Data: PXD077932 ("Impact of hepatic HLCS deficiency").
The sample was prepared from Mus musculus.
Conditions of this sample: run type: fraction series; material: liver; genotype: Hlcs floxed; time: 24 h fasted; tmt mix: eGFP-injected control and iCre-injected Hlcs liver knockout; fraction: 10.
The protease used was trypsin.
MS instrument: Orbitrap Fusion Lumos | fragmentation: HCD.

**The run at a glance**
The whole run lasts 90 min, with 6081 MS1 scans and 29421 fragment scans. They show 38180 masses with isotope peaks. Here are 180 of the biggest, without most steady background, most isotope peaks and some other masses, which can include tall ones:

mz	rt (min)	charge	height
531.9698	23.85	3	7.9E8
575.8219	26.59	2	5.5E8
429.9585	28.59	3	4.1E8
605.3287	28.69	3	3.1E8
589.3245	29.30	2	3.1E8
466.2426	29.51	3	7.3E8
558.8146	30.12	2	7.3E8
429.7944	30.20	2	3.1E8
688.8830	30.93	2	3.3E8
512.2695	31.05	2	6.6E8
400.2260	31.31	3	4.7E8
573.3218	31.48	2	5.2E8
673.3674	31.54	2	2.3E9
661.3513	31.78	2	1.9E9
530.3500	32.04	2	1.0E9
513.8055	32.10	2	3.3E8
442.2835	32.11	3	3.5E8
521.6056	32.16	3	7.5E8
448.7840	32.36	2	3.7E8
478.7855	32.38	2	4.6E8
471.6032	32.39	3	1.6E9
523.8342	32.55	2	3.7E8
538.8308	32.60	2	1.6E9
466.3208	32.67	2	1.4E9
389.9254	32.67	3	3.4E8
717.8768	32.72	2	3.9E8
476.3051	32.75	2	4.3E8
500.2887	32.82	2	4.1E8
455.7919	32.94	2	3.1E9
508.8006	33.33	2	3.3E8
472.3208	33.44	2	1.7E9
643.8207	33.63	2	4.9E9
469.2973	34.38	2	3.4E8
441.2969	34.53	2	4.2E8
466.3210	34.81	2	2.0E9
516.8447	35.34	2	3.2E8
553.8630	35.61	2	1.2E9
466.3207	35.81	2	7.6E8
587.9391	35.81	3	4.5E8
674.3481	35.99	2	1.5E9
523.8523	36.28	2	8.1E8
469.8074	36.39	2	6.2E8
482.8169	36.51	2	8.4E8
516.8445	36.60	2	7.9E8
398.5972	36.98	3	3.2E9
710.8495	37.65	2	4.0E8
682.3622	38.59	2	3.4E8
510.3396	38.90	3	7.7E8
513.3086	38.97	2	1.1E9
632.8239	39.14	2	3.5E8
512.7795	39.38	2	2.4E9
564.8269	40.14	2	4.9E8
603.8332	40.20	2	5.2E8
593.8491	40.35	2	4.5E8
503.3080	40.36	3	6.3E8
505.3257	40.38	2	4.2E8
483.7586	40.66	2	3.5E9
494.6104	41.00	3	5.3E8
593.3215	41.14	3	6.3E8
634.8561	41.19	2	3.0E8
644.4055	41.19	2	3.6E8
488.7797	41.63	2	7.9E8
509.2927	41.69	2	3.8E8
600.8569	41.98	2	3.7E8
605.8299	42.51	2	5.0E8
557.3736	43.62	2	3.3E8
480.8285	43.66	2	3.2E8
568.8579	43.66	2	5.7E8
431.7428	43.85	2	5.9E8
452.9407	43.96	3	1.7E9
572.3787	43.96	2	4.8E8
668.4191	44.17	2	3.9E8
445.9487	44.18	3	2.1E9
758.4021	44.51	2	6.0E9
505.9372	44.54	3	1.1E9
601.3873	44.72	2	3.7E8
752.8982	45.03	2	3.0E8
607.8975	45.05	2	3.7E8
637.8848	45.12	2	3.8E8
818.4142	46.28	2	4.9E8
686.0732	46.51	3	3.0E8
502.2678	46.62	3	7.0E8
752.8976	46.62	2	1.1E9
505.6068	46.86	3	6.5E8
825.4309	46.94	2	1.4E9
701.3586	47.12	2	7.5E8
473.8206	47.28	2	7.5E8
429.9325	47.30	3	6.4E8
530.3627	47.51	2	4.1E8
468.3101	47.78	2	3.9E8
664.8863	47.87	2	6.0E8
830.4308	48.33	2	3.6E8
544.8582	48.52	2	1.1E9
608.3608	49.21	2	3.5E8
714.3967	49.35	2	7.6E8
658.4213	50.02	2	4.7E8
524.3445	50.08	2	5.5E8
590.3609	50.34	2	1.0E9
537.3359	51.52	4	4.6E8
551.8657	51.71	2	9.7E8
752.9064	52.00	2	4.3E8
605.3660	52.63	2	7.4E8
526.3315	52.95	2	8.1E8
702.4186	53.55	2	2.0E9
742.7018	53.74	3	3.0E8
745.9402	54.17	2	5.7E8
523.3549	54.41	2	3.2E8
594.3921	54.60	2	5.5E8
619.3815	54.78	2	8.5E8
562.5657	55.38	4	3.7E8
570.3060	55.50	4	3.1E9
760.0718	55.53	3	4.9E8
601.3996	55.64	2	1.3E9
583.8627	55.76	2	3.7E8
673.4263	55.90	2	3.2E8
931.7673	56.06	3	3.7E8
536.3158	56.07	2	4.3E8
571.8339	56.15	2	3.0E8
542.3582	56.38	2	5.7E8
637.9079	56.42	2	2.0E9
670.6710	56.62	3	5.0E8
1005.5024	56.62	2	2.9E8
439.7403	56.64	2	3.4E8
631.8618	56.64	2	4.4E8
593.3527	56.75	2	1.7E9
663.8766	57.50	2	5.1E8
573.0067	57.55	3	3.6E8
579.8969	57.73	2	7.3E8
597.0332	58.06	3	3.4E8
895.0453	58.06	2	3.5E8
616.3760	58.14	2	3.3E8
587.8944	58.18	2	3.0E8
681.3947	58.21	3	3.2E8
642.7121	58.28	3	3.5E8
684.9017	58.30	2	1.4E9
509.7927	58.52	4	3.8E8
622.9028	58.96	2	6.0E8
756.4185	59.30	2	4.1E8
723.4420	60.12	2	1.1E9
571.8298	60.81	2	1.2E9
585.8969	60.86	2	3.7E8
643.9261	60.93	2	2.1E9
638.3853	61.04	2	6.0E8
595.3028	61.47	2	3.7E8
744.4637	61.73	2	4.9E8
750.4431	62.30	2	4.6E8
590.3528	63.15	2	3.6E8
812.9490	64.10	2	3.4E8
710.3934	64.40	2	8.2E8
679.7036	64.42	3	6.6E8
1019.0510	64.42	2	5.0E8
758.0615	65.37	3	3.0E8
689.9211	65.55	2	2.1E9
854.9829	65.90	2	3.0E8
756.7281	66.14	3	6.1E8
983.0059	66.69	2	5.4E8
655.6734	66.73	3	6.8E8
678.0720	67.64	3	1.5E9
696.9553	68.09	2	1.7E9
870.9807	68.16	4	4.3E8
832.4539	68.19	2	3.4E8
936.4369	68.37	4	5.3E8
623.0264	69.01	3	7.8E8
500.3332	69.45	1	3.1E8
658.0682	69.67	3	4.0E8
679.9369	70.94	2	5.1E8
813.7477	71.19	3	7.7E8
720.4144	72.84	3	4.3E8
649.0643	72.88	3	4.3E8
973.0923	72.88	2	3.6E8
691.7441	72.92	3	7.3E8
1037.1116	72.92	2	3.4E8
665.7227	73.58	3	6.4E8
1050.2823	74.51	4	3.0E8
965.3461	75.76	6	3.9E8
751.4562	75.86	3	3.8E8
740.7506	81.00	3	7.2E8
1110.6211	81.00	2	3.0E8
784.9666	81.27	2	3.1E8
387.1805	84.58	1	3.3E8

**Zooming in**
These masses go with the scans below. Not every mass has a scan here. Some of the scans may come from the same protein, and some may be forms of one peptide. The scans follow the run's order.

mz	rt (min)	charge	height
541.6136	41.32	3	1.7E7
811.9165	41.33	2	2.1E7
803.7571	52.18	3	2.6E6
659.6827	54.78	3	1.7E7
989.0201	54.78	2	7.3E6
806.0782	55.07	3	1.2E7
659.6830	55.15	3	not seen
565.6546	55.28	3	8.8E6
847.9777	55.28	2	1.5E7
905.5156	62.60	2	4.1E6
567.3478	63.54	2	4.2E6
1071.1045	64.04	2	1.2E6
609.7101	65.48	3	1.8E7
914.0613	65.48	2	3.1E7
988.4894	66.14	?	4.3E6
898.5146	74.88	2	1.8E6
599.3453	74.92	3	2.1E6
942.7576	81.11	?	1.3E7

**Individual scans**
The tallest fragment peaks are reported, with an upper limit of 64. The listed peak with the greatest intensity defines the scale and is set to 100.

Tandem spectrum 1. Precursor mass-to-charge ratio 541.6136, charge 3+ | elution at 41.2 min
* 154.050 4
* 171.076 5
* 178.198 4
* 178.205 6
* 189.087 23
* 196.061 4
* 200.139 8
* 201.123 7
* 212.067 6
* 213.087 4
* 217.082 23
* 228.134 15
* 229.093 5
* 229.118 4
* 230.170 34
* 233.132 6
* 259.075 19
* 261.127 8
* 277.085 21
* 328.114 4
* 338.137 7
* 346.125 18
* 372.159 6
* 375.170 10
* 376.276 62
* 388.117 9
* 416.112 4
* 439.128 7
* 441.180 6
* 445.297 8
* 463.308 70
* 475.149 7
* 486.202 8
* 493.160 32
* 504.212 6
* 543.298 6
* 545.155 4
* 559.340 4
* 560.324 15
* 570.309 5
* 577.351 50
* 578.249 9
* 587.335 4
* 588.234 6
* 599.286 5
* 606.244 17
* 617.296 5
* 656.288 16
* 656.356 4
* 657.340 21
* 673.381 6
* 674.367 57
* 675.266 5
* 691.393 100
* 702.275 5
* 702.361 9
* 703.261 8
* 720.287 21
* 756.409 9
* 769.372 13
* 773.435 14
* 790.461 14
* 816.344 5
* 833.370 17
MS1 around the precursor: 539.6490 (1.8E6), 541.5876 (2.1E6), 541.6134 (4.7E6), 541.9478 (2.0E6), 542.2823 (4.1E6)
Peptide matches:
1. SEEM[Oxidation]LNIVNNSK[TMT6plex] | 0.99
Source protein: Cytochrome P450 1A2 (Cyp1a2, P00186)
Identified fragments:
189.09	a2
200.14	int. LN-CO
217.08	b2
228.13	int. LN
229.09	int. NN
230.17	whole tag
233.13	int. M[Oxidation]L-CO
259.08	int. EM[Oxidation]-H2O
261.13	int. M[Oxidation]L
277.09	int. EM[Oxidation]
328.11	b3-H2O
346.13	b3
375.17	int. M[Oxidation]LN
376.28	y1
445.30	y2-H2O
463.31	y2
475.15	b4-H2O
493.16	b4
504.21	int. EM[Oxidation]LN
559.34	y3-H2O
560.32	y3-NH3
577.35	y3
578.25	a5
588.23	b5-H2O
606.24	b5
656.29	b6-CH4SO
673.38	y4-H2O
674.37	y4-NH3
691.39	y4
702.28	b6-H2O
703.26	b6-NH3
720.29	b6
769.37	b7-CH4SO
773.44	y5-NH3
790.46	y5
816.34	b7-NH3
833.37	b7

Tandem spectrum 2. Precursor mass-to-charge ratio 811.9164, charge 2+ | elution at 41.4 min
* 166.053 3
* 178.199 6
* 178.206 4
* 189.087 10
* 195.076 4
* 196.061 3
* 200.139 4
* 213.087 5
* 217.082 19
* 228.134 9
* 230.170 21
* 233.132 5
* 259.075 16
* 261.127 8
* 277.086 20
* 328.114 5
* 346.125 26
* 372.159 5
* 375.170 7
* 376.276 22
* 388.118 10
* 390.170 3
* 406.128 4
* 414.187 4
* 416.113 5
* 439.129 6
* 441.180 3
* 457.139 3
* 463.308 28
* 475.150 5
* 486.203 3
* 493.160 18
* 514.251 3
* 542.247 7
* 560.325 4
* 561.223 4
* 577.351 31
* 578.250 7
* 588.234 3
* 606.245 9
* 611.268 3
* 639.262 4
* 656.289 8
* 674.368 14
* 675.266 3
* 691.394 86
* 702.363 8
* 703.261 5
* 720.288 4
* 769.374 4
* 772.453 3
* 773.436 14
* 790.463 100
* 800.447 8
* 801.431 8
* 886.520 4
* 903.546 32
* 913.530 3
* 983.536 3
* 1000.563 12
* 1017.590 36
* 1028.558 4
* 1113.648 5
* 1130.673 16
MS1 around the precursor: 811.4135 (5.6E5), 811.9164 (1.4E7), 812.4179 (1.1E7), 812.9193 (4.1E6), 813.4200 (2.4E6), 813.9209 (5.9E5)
The same neutral mass as scan 1, in a different charge state and at about the same time. The peaks in common include scan 1's b4, b5, b6, y1, y2, y3, y4 and y5.
Peptide matches:
1. SEEM[Oxidation]LNIVNNSK[TMT6plex] | 0.99
Source protein: Cytochrome P450 1A2 (Cyp1a2, P00186)
Identified fragments:
189.09	a2
200.14	int. LN-CO
217.08	b2
228.13	int. LN
230.17	whole tag
233.13	int. M[Oxidation]L-CO
259.08	int. EM[Oxidation]-H2O
261.13	int. M[Oxidation]L
277.09	int. EM[Oxidation]
328.11	b3-H2O
346.13	b3
372.16	int. EM[Oxidation]L-H2O
375.17	int. M[Oxidation]LN
376.28	y1
388.12	int. EEM[Oxidation]-H2O
390.17	int. EM[Oxidation]L
406.13	int. EEM[Oxidation]
463.31	y2
475.15	b4-H2O
493.16	b4
542.25	b5-CH4SO
560.33	y3-NH3
577.35	y3
578.25	a5
588.23	b5-H2O
606.25	b5
656.29	b6-CH4SO
674.37	y4-NH3
691.39	y4
703.26	b6-NH3
720.29	b6
769.37	b7-CH4SO
772.45	y5-H2O
773.44	y5-NH3
790.46	y5
886.52	y6-NH3
903.55	y6
1000.56	y7-NH3
1017.59	y7
1113.65	y8-NH3
1130.67	y8

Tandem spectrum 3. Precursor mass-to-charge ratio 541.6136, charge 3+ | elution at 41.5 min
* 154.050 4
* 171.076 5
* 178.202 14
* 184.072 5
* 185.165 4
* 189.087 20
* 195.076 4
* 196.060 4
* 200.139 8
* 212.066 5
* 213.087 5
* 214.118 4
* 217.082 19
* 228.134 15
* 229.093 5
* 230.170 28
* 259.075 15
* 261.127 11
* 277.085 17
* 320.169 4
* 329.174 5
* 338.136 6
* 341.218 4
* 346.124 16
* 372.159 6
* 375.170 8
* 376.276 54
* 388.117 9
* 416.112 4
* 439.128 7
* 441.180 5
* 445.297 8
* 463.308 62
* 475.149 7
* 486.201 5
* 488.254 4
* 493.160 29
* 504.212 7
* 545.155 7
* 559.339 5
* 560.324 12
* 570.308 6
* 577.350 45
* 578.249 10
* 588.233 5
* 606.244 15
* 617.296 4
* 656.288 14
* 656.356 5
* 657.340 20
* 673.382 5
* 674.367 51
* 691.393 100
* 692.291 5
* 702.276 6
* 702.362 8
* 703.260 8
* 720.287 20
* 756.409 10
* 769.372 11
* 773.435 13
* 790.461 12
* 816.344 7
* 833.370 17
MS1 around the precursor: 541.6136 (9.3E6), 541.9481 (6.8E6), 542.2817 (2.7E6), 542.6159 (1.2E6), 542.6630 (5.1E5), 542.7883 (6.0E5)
Same precursor as scan 1 and at about the same time. The peaks in common include that scan's b5, b6, b7, y1, y2, y3, y4 and y5.
Peptide matches:
1. SEEM[Oxidation]LNIVNNSK[TMT6plex] | 0.99
Source protein: Cytochrome P450 1A2 (Cyp1a2, P00186)
Identified fragments:
189.09	a2
200.14	int. LN-CO
214.12	int. VN
217.08	b2
228.13	int. LN
229.09	int. NN
230.17	whole tag
259.08	int. EM[Oxidation]-H2O
261.13	int. M[Oxidation]L
277.09	int. EM[Oxidation]
341.22	int. LNI
346.12	b3
375.17	int. M[Oxidation]LN
376.28	y1
445.30	y2-H2O
463.31	y2
475.15	b4-H2O
488.25	int. M[Oxidation]LNI
493.16	b4
504.21	int. EM[Oxidation]LN
559.34	y3-H2O
560.32	y3-NH3
577.35	y3
578.25	a5
588.23	b5-H2O
606.24	b5
656.29	b6-CH4SO
673.38	y4-H2O
674.37	y4-NH3
691.39	y4
692.29	a6
702.28	b6-H2O
703.26	b6-NH3
720.29	b6
769.37	b7-CH4SO
773.44	y5-NH3
790.46	y5
816.34	b7-NH3
833.37	b7

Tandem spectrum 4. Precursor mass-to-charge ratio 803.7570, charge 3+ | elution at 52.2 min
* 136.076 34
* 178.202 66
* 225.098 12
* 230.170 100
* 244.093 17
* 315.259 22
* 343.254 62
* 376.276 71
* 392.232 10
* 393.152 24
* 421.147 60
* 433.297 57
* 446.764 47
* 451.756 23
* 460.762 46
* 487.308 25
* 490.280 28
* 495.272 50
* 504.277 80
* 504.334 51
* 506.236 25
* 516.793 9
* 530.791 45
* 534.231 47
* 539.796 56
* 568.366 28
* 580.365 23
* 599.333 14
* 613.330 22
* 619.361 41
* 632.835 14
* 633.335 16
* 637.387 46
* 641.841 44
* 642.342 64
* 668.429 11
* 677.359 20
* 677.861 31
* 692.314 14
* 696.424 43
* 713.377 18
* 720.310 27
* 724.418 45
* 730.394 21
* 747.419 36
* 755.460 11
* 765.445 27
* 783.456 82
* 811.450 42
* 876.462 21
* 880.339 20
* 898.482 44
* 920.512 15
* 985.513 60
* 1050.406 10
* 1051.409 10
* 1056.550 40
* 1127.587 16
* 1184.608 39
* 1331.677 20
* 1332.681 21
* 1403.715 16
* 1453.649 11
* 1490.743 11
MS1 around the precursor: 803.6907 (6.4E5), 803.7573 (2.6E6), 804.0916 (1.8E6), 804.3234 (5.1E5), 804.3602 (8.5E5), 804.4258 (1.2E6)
Peptide matches:
1. [TMT6plex]-LPQQSHSAFGAASSSSGFGK[TMT6plex] | 0.99
Source protein: ATP-dependent RNA helicase DDX42 (Ddx42, Q810A7)
Identified fragments:
225.10	int. SH
230.17	whole tag
315.26	a1
343.25	b1
376.28	y1
433.30	y2
451.76	b6-H2O++
460.76	b6++
495.27	b7-H2O++
504.28	b7++
530.79	b8-H2O++
539.80	b8++
568.37	b3
580.37	y3
613.33	b9++
632.84	b10-H2O++
633.34	b10-H2O++ iso1
637.39	y4
641.84	b10++
642.34	b10++ iso1
668.43	a4
677.36	b11++
677.86	b11++ iso1
696.42	b4
724.42	y5
755.46	a5
765.45	b5-H2O
783.46	b5
811.45	y6
898.48	y7
920.51	b6
985.51	y8
1056.55	y9
1127.59	y10
1184.61	y11
1331.68	y12
1332.68	y12 iso1

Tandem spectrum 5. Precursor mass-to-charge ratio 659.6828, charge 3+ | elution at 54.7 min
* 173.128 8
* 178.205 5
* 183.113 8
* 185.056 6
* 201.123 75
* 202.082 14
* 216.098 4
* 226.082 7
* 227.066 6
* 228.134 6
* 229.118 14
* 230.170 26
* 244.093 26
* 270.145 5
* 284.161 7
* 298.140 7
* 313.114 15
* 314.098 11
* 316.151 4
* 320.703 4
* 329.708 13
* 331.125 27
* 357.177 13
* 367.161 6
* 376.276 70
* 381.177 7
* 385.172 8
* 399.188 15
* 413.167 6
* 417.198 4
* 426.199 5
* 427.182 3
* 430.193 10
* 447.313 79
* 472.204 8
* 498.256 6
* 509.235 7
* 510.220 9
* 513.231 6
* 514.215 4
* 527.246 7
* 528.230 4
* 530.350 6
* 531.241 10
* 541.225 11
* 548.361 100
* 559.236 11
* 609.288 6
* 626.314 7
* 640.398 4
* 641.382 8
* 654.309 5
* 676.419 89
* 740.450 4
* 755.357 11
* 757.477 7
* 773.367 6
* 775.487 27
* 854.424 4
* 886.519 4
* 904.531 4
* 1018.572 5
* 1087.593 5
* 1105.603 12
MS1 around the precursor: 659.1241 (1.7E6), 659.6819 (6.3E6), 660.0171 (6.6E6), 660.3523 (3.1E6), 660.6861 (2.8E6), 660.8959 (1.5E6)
Peptide matches:
1. DIQDSLTVSNEVQTAK[TMT6plex] | 0.99
Source protein: F-actin-capping protein subunit alpha-2 (Capza2, P47754)
Identified fragments:
201.12	a2
202.08	int. SN
216.10	int. QD-CO
228.13	int. VQ
229.12	b2
230.17	whole tag
244.09	int. QD
298.14	int. DSL-H2O
313.11	int. QDS-H2O
316.15	int. DSL
329.71	y4-H2O++
331.13	int. QDS
357.18	b3
376.28	y1
417.20	int. DSLT
430.19	int. VSNE
447.31	y2
472.20	b4
530.35	y3-H2O
531.24	a5
541.23	b5-H2O
548.36	y3
559.24	b5
654.31	b6-H2O
676.42	y4
755.36	b7-H2O
757.48	y5-H2O
773.37	b7
775.49	y5
854.42	b8-H2O
886.52	y6-H2O
904.53	y6
1018.57	y7
1087.59	y8-H2O
1105.60	y8

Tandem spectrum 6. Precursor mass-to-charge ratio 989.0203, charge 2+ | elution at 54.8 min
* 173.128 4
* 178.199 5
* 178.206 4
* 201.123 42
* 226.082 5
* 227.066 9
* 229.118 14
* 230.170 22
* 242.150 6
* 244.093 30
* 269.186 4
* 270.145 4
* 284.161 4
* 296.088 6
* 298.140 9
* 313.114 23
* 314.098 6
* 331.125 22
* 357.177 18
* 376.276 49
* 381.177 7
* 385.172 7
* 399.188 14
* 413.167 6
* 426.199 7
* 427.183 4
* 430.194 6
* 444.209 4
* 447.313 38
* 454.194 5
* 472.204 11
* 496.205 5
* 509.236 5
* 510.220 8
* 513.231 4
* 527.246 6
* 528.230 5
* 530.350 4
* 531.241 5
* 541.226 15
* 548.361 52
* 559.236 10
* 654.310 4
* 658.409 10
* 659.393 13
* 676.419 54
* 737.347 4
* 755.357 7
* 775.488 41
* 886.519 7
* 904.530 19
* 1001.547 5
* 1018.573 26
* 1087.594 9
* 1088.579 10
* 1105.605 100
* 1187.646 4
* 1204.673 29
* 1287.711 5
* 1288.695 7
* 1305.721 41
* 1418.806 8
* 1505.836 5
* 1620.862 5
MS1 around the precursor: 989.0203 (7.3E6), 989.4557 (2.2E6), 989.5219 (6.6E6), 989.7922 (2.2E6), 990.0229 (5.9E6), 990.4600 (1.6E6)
The same neutral mass as scan 5, in a different charge state and at about the same time. The peaks in common include that scan's y1, y2, y3, y4, y5, y6, y7 and y8.
Peptide matches:
1. DIQDSLTVSNEVQTAK[TMT6plex] | 0.99
Source protein: F-actin-capping protein subunit alpha-2 (Capza2, P47754)
Identified fragments:
201.12	a2
229.12	b2
230.17	whole tag
242.15	int. IQ
244.09	int. QD
313.11	int. QDS-H2O
331.13	int. QDS
357.18	b3
376.28	y1
430.19	int. VSNE
444.21	a4
447.31	y2
454.19	b4-H2O
472.20	b4
530.35	y3-H2O
531.24	a5
541.23	b5-H2O
548.36	y3
559.24	b5
654.31	b6-H2O
658.41	y4-H2O
659.39	y4-NH3
676.42	y4
755.36	b7-H2O
775.49	y5
886.52	y6-H2O
904.53	y6
1001.55	y7-NH3
1018.57	y7
1087.59	y8-H2O
1088.58	y8-NH3
1105.61	y8
1187.65	y9-NH3
1204.67	y9
1287.71	y10-H2O
1288.70	y10-NH3
1305.72	y10
1418.81	y11
1505.84	y12
1620.86	y13

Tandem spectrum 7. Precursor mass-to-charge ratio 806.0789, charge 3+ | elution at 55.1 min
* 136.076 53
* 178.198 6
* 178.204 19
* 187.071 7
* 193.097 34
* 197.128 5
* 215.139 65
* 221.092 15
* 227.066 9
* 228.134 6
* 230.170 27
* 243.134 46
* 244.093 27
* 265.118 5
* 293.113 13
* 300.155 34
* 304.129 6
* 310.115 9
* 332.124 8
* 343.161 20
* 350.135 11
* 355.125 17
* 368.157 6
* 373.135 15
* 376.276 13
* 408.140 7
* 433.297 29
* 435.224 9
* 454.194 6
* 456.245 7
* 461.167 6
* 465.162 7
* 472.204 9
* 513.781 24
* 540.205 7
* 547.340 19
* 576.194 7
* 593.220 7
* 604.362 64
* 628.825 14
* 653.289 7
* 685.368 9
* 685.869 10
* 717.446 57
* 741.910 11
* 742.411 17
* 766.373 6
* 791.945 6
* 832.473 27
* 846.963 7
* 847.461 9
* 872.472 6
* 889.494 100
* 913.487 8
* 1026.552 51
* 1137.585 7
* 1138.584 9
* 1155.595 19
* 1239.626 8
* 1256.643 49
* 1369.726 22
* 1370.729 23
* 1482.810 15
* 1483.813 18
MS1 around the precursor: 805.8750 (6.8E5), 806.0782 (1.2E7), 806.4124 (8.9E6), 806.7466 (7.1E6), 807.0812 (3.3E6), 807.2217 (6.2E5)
Peptide matches:
1. IEGYEDQVLITEHGDLGNGK[TMT6plex] | 0.99
Source protein: F-actin-capping protein subunit alpha-2 (Capza2, P47754)
Identified fragments:
136.08	Imm-Y
187.07	int. EG
193.10	int. GY-CO
215.14	a2
221.09	int. GY
228.13	int. QV
230.17	whole tag
243.13	b2
244.09	int. DQ
265.12	int. YE-CO
293.11	int. YE
300.16	b3
310.12	int. HGD
332.12	int. EGY-H2O
343.16	int. DQV
350.14	int. EGY
355.13	int. EDQ-H2O
368.16	int. TEH
373.14	int. EDQ
376.28	y1
408.14	int. YED
433.30	y2
456.25	int. DQVL
465.16	int. GYED
472.20	int. EDQV
513.78	y8++
547.34	y3
604.36	y4
628.83	y10++
685.37	y11++
685.87	y11++ iso1
717.45	y5
741.91	y12++
742.41	y12++ iso1
832.47	y6
846.96	y14-NH3++
847.46	y14-NH3++ iso1
872.47	y7-NH3
889.49	y7
1026.55	y8
1137.59	y9-H2O
1138.58	y9-H2O iso1
1155.60	y9
1239.63	y10-NH3
1256.64	y10
1369.73	y11
1370.73	y11 iso1
1482.81	y12
1483.81	y12 iso1

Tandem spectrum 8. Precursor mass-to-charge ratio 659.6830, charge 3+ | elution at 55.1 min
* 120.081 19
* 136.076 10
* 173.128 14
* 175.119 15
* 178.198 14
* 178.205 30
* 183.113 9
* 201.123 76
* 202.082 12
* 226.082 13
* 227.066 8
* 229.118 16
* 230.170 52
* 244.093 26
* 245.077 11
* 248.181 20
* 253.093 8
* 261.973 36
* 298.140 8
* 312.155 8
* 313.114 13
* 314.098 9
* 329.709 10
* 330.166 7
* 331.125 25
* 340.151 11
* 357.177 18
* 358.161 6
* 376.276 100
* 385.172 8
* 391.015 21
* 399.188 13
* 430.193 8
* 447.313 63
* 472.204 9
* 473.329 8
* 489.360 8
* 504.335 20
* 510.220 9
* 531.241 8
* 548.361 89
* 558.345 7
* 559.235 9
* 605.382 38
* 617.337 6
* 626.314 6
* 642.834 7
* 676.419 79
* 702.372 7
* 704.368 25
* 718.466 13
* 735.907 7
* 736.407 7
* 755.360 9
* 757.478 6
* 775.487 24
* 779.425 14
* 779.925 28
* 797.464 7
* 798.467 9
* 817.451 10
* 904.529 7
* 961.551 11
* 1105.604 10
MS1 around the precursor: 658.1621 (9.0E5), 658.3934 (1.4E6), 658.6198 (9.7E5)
The same precursor as scan 5 and at about the same time. Shared peaks include scan 5's b5, y1, y2, y3, y4, y5, y6 and y8.
Peptide matches:
1. DIQDSLTVSNEVQTAK[TMT6plex] | 0.99
Source protein: F-actin-capping protein subunit alpha-2 (Capza2, P47754)
Identified fragments:
201.12	a2
202.08	int. SN
229.12	b2
230.17	whole tag
244.09	int. QD
313.11	int. QDS-H2O
329.71	y4-H2O++
331.13	int. QDS
340.15	b3-NH3
357.18	b3
376.28	y1
430.19	int. VSNE
447.31	y2
472.20	b4
531.24	a5
548.36	y3
559.24	b5
676.42	y4
755.36	b7-H2O
757.48	y5-H2O
775.49	y5
904.53	y6
1105.60	y8

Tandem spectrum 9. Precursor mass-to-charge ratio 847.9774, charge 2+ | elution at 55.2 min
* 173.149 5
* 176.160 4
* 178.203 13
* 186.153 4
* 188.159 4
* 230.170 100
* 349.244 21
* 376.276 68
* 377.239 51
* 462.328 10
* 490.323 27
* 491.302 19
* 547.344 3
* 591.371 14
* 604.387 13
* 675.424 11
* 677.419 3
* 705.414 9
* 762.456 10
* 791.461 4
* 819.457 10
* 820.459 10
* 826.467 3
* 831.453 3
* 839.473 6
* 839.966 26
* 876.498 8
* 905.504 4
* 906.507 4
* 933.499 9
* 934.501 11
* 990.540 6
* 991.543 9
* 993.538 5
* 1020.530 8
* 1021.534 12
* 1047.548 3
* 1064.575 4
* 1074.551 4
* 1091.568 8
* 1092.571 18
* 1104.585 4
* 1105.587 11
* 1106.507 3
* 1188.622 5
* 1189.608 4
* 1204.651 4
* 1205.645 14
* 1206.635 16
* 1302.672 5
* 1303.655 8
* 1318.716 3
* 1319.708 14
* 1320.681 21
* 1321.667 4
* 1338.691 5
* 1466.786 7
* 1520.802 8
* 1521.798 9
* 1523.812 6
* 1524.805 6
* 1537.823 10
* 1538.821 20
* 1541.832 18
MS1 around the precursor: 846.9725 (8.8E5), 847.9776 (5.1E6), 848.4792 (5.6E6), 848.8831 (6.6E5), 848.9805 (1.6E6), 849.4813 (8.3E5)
Peptide matches:
1. [TMT6plex]-FLTNNNSAIDK[TMT6plex] | 0.99
Source protein: Cytochrome P450 1A2 (Cyp1a2, P00186)
Identified fragments:
230.17	whole tag
349.24	a1
376.28	y1
377.24	b1
462.33	a2
490.32	b2
491.30	y2
591.37	b3
604.39	y3
675.42	y4
677.42	a4
705.41	b4
762.46	y5
791.46	a5
819.46	b5
876.50	y6
905.50	a6
906.51	a6 iso1
933.50	b6
990.54	y7
1020.53	b7
1074.55	b8-NH3
1091.57	b8
1104.59	y8
1204.65	b9
1318.72	y10

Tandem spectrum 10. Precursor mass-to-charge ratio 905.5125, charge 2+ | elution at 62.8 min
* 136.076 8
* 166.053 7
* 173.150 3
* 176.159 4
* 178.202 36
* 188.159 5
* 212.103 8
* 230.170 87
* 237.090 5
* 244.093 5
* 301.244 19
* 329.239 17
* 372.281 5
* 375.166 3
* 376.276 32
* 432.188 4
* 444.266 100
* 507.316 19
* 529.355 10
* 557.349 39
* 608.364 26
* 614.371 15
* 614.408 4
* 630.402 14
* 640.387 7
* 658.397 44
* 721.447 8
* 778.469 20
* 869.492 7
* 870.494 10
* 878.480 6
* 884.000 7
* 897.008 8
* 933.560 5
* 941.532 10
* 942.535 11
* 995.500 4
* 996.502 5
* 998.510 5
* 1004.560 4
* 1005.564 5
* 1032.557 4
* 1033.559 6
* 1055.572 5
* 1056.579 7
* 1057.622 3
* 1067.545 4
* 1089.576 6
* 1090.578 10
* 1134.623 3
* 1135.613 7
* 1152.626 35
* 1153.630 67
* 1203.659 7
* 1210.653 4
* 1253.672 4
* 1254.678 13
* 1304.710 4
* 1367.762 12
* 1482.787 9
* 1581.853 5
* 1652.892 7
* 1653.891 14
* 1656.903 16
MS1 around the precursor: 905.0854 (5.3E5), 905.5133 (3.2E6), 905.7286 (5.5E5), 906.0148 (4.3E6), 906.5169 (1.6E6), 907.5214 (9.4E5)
Peptide matches:
1. [TMT6plex]-VDLTPNYGLTMK[TMT6plex] | 0.99
Source protein: Cytochrome P450 1A2 (Cyp1a2, P00186)
Identified fragments:
136.08	Imm-Y
212.10	int. PN
230.17	whole tag
301.24	a1
329.24	b1
375.17	int. PNY
376.28	y1
432.19	int. PNYG
444.27	b2
507.32	y2
529.36	a3
557.35	b3
608.36	y3
630.40	a4
640.39	b4-H2O
658.40	b4
721.45	y4
778.47	y5
869.49	b6
941.53	y6
942.54	y6 iso1
1004.56	a7
1032.56	b7
1055.57	y7
1089.58	b8
1134.62	y8-H2O
1152.63	y8
1253.67	y9

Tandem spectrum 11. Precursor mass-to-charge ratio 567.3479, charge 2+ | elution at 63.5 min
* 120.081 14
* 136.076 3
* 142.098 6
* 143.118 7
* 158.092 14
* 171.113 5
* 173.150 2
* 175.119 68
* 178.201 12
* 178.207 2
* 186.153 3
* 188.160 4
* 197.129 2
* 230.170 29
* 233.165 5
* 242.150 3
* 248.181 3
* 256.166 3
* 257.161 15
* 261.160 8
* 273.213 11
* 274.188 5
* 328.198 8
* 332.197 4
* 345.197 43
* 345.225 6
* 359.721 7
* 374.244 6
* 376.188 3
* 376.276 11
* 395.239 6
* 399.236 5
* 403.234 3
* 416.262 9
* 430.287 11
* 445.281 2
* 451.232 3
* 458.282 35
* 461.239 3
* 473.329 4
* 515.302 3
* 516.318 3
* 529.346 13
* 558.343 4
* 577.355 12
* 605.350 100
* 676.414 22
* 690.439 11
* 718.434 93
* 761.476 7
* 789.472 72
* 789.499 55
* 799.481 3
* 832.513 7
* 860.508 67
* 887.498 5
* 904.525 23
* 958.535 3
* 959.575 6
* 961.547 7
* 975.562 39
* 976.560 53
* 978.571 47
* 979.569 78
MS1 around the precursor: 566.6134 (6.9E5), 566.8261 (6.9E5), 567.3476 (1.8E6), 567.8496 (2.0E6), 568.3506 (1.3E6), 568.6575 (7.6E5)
Peptide matches:
1. [TMT6plex]-DLFLAAVR | 0.99
Source protein: Peroxisomal targeting signal 1 receptor (Pex5, O09012)
Identified fragments:
120.08	Imm-F
143.12	int. AV-CO
158.09	y1-NH3
171.11	int. AV
175.12	y1
230.17	whole tag
233.17	int. LF-CO
242.15	int. AAV
256.17	int. LAA
257.16	y2-NH3
261.16	int. LF
274.19	y2
328.20	y3-NH3
332.20	int. FLA
345.20	b1
345.23	y3
374.24	int. LFL
399.24	y4-NH3
403.23	int. FLAA
416.26	y4
430.29	a2
445.28	int. LFLA
458.28	b2
529.35	y5
558.34	precursor-H2O++
577.36	a3
605.35	b3
676.41	y6
690.44	a4
718.43	b4
761.48	a5
789.47	b5
789.50	y7
832.51	a6
860.51	b6
959.58	b7

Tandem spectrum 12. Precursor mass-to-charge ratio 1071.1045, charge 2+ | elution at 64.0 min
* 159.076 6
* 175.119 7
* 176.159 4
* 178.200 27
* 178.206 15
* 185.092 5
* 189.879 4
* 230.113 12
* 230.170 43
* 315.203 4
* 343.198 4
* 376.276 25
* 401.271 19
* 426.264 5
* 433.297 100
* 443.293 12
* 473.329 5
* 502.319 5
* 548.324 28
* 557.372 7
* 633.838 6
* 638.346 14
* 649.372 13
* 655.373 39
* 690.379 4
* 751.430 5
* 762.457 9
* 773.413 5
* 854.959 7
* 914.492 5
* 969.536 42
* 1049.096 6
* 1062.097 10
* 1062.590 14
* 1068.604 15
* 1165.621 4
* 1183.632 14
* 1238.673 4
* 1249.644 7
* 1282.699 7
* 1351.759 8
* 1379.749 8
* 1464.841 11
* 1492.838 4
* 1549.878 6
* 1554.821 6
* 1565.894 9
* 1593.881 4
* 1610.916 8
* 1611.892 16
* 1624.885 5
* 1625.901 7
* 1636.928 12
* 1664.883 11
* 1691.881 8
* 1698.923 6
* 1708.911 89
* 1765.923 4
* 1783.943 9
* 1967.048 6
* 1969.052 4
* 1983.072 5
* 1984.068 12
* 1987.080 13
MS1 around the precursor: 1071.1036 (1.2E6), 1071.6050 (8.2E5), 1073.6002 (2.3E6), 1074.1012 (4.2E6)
Peptide matches:
1. [TMT6plex]-GRPDLYSFTLITN[Deamidated]GK[TMT6plex] | 0.99
Source protein: Cytochrome P450 1A2 (Cyp1a2, P00186) (or a close relative)
Identified fragments:
230.17	whole tag
376.28	y1
426.26	b2-NH3
433.30	y2
443.29	b2
548.32	y3
633.84	b9++
638.35	b4-NH3
649.37	y4
655.37	b4
690.38	b10++
751.43	b5-NH3
762.46	y5
854.96	b13++
914.49	b6-NH3
1062.10	precursor-H2O++
1062.59	precursor-NH3++
1165.62	b8
1249.64	b9-NH3
1351.76	a10
1379.75	b10
1464.84	a11
1492.84	b11
1565.89	a12
1593.88	b12
1691.88	b13-NH3
1698.92	y13
1708.91	b13
1765.92	b14

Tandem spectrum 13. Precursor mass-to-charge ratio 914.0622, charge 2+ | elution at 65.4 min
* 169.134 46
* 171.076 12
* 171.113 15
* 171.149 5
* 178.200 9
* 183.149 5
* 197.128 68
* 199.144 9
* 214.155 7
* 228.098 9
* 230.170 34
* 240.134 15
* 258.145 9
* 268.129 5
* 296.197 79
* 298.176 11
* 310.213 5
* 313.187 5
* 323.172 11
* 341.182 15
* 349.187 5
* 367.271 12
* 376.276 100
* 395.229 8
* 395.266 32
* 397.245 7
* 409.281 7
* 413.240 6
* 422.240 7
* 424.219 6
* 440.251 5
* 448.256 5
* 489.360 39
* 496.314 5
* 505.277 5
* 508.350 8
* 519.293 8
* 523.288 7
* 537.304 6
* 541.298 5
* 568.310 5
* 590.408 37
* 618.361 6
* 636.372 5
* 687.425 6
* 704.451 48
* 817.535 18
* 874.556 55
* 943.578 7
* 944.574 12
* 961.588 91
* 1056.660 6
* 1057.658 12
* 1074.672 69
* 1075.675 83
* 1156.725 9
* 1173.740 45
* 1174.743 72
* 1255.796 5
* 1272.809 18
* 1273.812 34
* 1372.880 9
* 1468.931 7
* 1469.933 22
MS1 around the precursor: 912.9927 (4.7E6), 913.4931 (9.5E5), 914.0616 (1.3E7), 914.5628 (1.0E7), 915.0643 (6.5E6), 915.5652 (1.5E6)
Peptide matches:
1. IGSTPVVVLSGLNTIK[TMT6plex] | 0.99
Source protein: Cytochrome P450 1A2 (Cyp1a2, P00186) (or a close relative)
Identified fragments:
169.13	int. PV-CO
171.11	b2
171.15	int. VV-CO
197.13	int. PV
199.14	int. VV
230.17	whole tag
240.13	b3-H2O
258.15	b3
296.20	int. PVV
298.18	int. TPV
341.18	b4-H2O
376.28	y1
395.27	int. PVVV
397.25	int. TPVV
489.36	y2
508.35	int. PVVVL
537.30	b6-H2O
590.41	y3
636.37	b7-H2O
687.43	y4-NH3
704.45	y4
817.54	y5
874.56	y6
943.58	y7-H2O
961.59	y7
1056.66	y8-H2O
1074.67	y8
1075.68	y8 iso1
1156.73	y9-NH3
1173.74	y9
1272.81	y10
1468.93	y12

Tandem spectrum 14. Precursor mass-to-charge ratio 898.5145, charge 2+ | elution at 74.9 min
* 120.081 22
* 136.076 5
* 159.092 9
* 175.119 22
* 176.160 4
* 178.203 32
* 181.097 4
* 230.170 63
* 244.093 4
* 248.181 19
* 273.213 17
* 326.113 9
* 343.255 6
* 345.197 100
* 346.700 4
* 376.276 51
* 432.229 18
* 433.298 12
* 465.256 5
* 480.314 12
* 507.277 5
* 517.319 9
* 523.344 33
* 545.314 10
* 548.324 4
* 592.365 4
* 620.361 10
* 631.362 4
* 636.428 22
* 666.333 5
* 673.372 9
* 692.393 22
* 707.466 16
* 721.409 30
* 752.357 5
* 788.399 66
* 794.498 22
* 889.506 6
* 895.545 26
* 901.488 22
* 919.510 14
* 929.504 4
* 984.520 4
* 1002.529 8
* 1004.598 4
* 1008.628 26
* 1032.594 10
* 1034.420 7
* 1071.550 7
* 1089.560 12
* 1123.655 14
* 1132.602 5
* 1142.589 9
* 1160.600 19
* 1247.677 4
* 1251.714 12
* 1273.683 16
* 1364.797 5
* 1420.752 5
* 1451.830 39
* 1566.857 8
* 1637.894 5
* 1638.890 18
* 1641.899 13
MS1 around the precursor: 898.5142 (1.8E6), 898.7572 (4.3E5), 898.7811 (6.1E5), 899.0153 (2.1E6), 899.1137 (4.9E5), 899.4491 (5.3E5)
Peptide matches:
1. [TMT6plex]-N[Deamidated]SIQDITSALFK[TMT6plex] | 0.99
Source protein: Cytochrome P450 1A2 (Cyp1a2, P00186)
Identified fragments:
120.08	Imm-F
230.17	whole tag
244.09	int. QD
345.20	b1
376.28	y1
432.23	b2
517.32	a3
523.34	y2
545.31	b3
636.43	y3
673.37	b4
707.47	y4
788.40	b5
794.50	y5
889.51	precursor-H2O++
895.55	y6
901.49	b6
984.52	b7-H2O
1002.53	b7
1008.63	y7
1071.55	b8-H2O
1089.56	b8
1123.66	y8
1132.60	a9
1142.59	b9-H2O
1160.60	b9
1251.71	y9
1273.68	b10
1364.80	y10
1420.75	b11
1451.83	y11

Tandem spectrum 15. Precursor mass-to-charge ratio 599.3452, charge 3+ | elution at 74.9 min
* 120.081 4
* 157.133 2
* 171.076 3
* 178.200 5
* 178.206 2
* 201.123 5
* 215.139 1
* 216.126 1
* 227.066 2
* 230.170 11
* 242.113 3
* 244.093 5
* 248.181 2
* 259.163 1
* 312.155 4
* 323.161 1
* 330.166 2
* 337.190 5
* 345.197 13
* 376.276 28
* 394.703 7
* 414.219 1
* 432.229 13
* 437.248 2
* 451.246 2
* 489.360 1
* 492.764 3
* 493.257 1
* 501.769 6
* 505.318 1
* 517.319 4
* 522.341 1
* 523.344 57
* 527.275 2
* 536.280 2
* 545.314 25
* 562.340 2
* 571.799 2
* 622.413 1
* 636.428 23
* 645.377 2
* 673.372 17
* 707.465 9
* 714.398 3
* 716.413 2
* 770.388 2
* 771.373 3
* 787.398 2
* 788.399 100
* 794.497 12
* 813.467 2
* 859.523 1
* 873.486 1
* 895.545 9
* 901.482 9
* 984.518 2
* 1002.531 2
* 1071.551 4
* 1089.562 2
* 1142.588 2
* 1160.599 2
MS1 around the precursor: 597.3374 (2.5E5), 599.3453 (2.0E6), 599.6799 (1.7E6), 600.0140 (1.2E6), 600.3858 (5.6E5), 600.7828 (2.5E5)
The same neutral mass as scan 14, at another charge and at about the same time. Shared peaks include scan 14's b8, b9, y1, y2, y3, y4, y5 and y6.
Peptide matches:
1. [TMT6plex]-N[Deamidated]SIQDITSALFK[TMT6plex] | 0.99
Source protein: Cytochrome P450 1A2 (Cyp1a2, P00186)
Identified fragments:
120.08	Imm-F
201.12	int. SI
215.14	int. IT
230.17	whole tag
244.09	int. QD
312.16	int. DIT-H2O
330.17	int. DIT
345.20	b1
376.28	y1
414.22	b2-H2O
432.23	b2
517.32	a3
523.34	y2
545.31	b3
636.43	y3
645.38	a4
673.37	b4
707.47	y4
770.39	b5-H2O
771.37	b5-NH3
788.40	b5
794.50	y5
873.49	a6
895.55	y6
901.48	b6
984.52	b7-H2O
1002.53	b7
1071.55	b8-H2O
1089.56	b8
1142.59	b9-H2O
1160.60	b9

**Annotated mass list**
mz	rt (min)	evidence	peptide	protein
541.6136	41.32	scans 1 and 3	SEEM[Oxidation]LNIVNNSK[TMT6plex]	Cyp1a2
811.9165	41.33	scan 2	SEEM[Oxidation]LNIVNNSK[TMT6plex]	Cyp1a2
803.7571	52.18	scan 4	[TMT6plex]-LPQQSHSAFGAASSSSGFGK[TMT6plex]	Ddx42
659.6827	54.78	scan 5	DIQDSLTVSNEVQTAK[TMT6plex]	Capza2
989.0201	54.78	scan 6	DIQDSLTVSNEVQTAK[TMT6plex]	Capza2
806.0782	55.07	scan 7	IEGYEDQVLITEHGDLGNGK[TMT6plex]	Capza2
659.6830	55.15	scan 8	DIQDSLTVSNEVQTAK[TMT6plex]	Capza2
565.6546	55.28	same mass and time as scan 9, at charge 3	[TMT6plex]-FLTNNNSAIDK[TMT6plex]	Cyp1a2
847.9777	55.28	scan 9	[TMT6plex]-FLTNNNSAIDK[TMT6plex]	Cyp1a2
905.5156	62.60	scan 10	[TMT6plex]-VDLTPNYGLTMK[TMT6plex]	Cyp1a2
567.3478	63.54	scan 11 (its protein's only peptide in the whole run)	[TMT6plex]-DLFLAAVR	Pex5 (rests on one peptide)
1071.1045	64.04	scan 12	[TMT6plex]-GRPDLYSFTLITN[Deamidated]GK[TMT6plex]	Cyp1a2 (or a close relative)
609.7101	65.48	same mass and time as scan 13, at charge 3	IGSTPVVVLSGLNTIK[TMT6plex]	Cyp1a2 (or a close relative)
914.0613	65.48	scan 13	IGSTPVVVLSGLNTIK[TMT6plex]	Cyp1a2 (or a close relative)
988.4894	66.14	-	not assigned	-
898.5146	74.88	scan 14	[TMT6plex]-N[Deamidated]SIQDITSALFK[TMT6plex]	Cyp1a2
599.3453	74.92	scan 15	[TMT6plex]-N[Deamidated]SIQDITSALFK[TMT6plex]	Cyp1a2
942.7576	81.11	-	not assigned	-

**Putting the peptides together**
- Scans 1, 2, 3, 9, 10, 12, 13, 14 and 15: 6 peptides of Cytochrome P450 1A2 (Cyp1a2, P00186). These scans cover residues 79-94, 106-120, 212-223, 277-288, 430-440 and 487-498 of its 513 residues. 2 of the peptides could also come from a close relative.
- Scans 5, 6, 7 and 8: 2 peptides of F-actin-capping protein subunit alpha-2 (Capza2, P47754). These scans cover residues 67-86 and 211-226 of its 286 residues.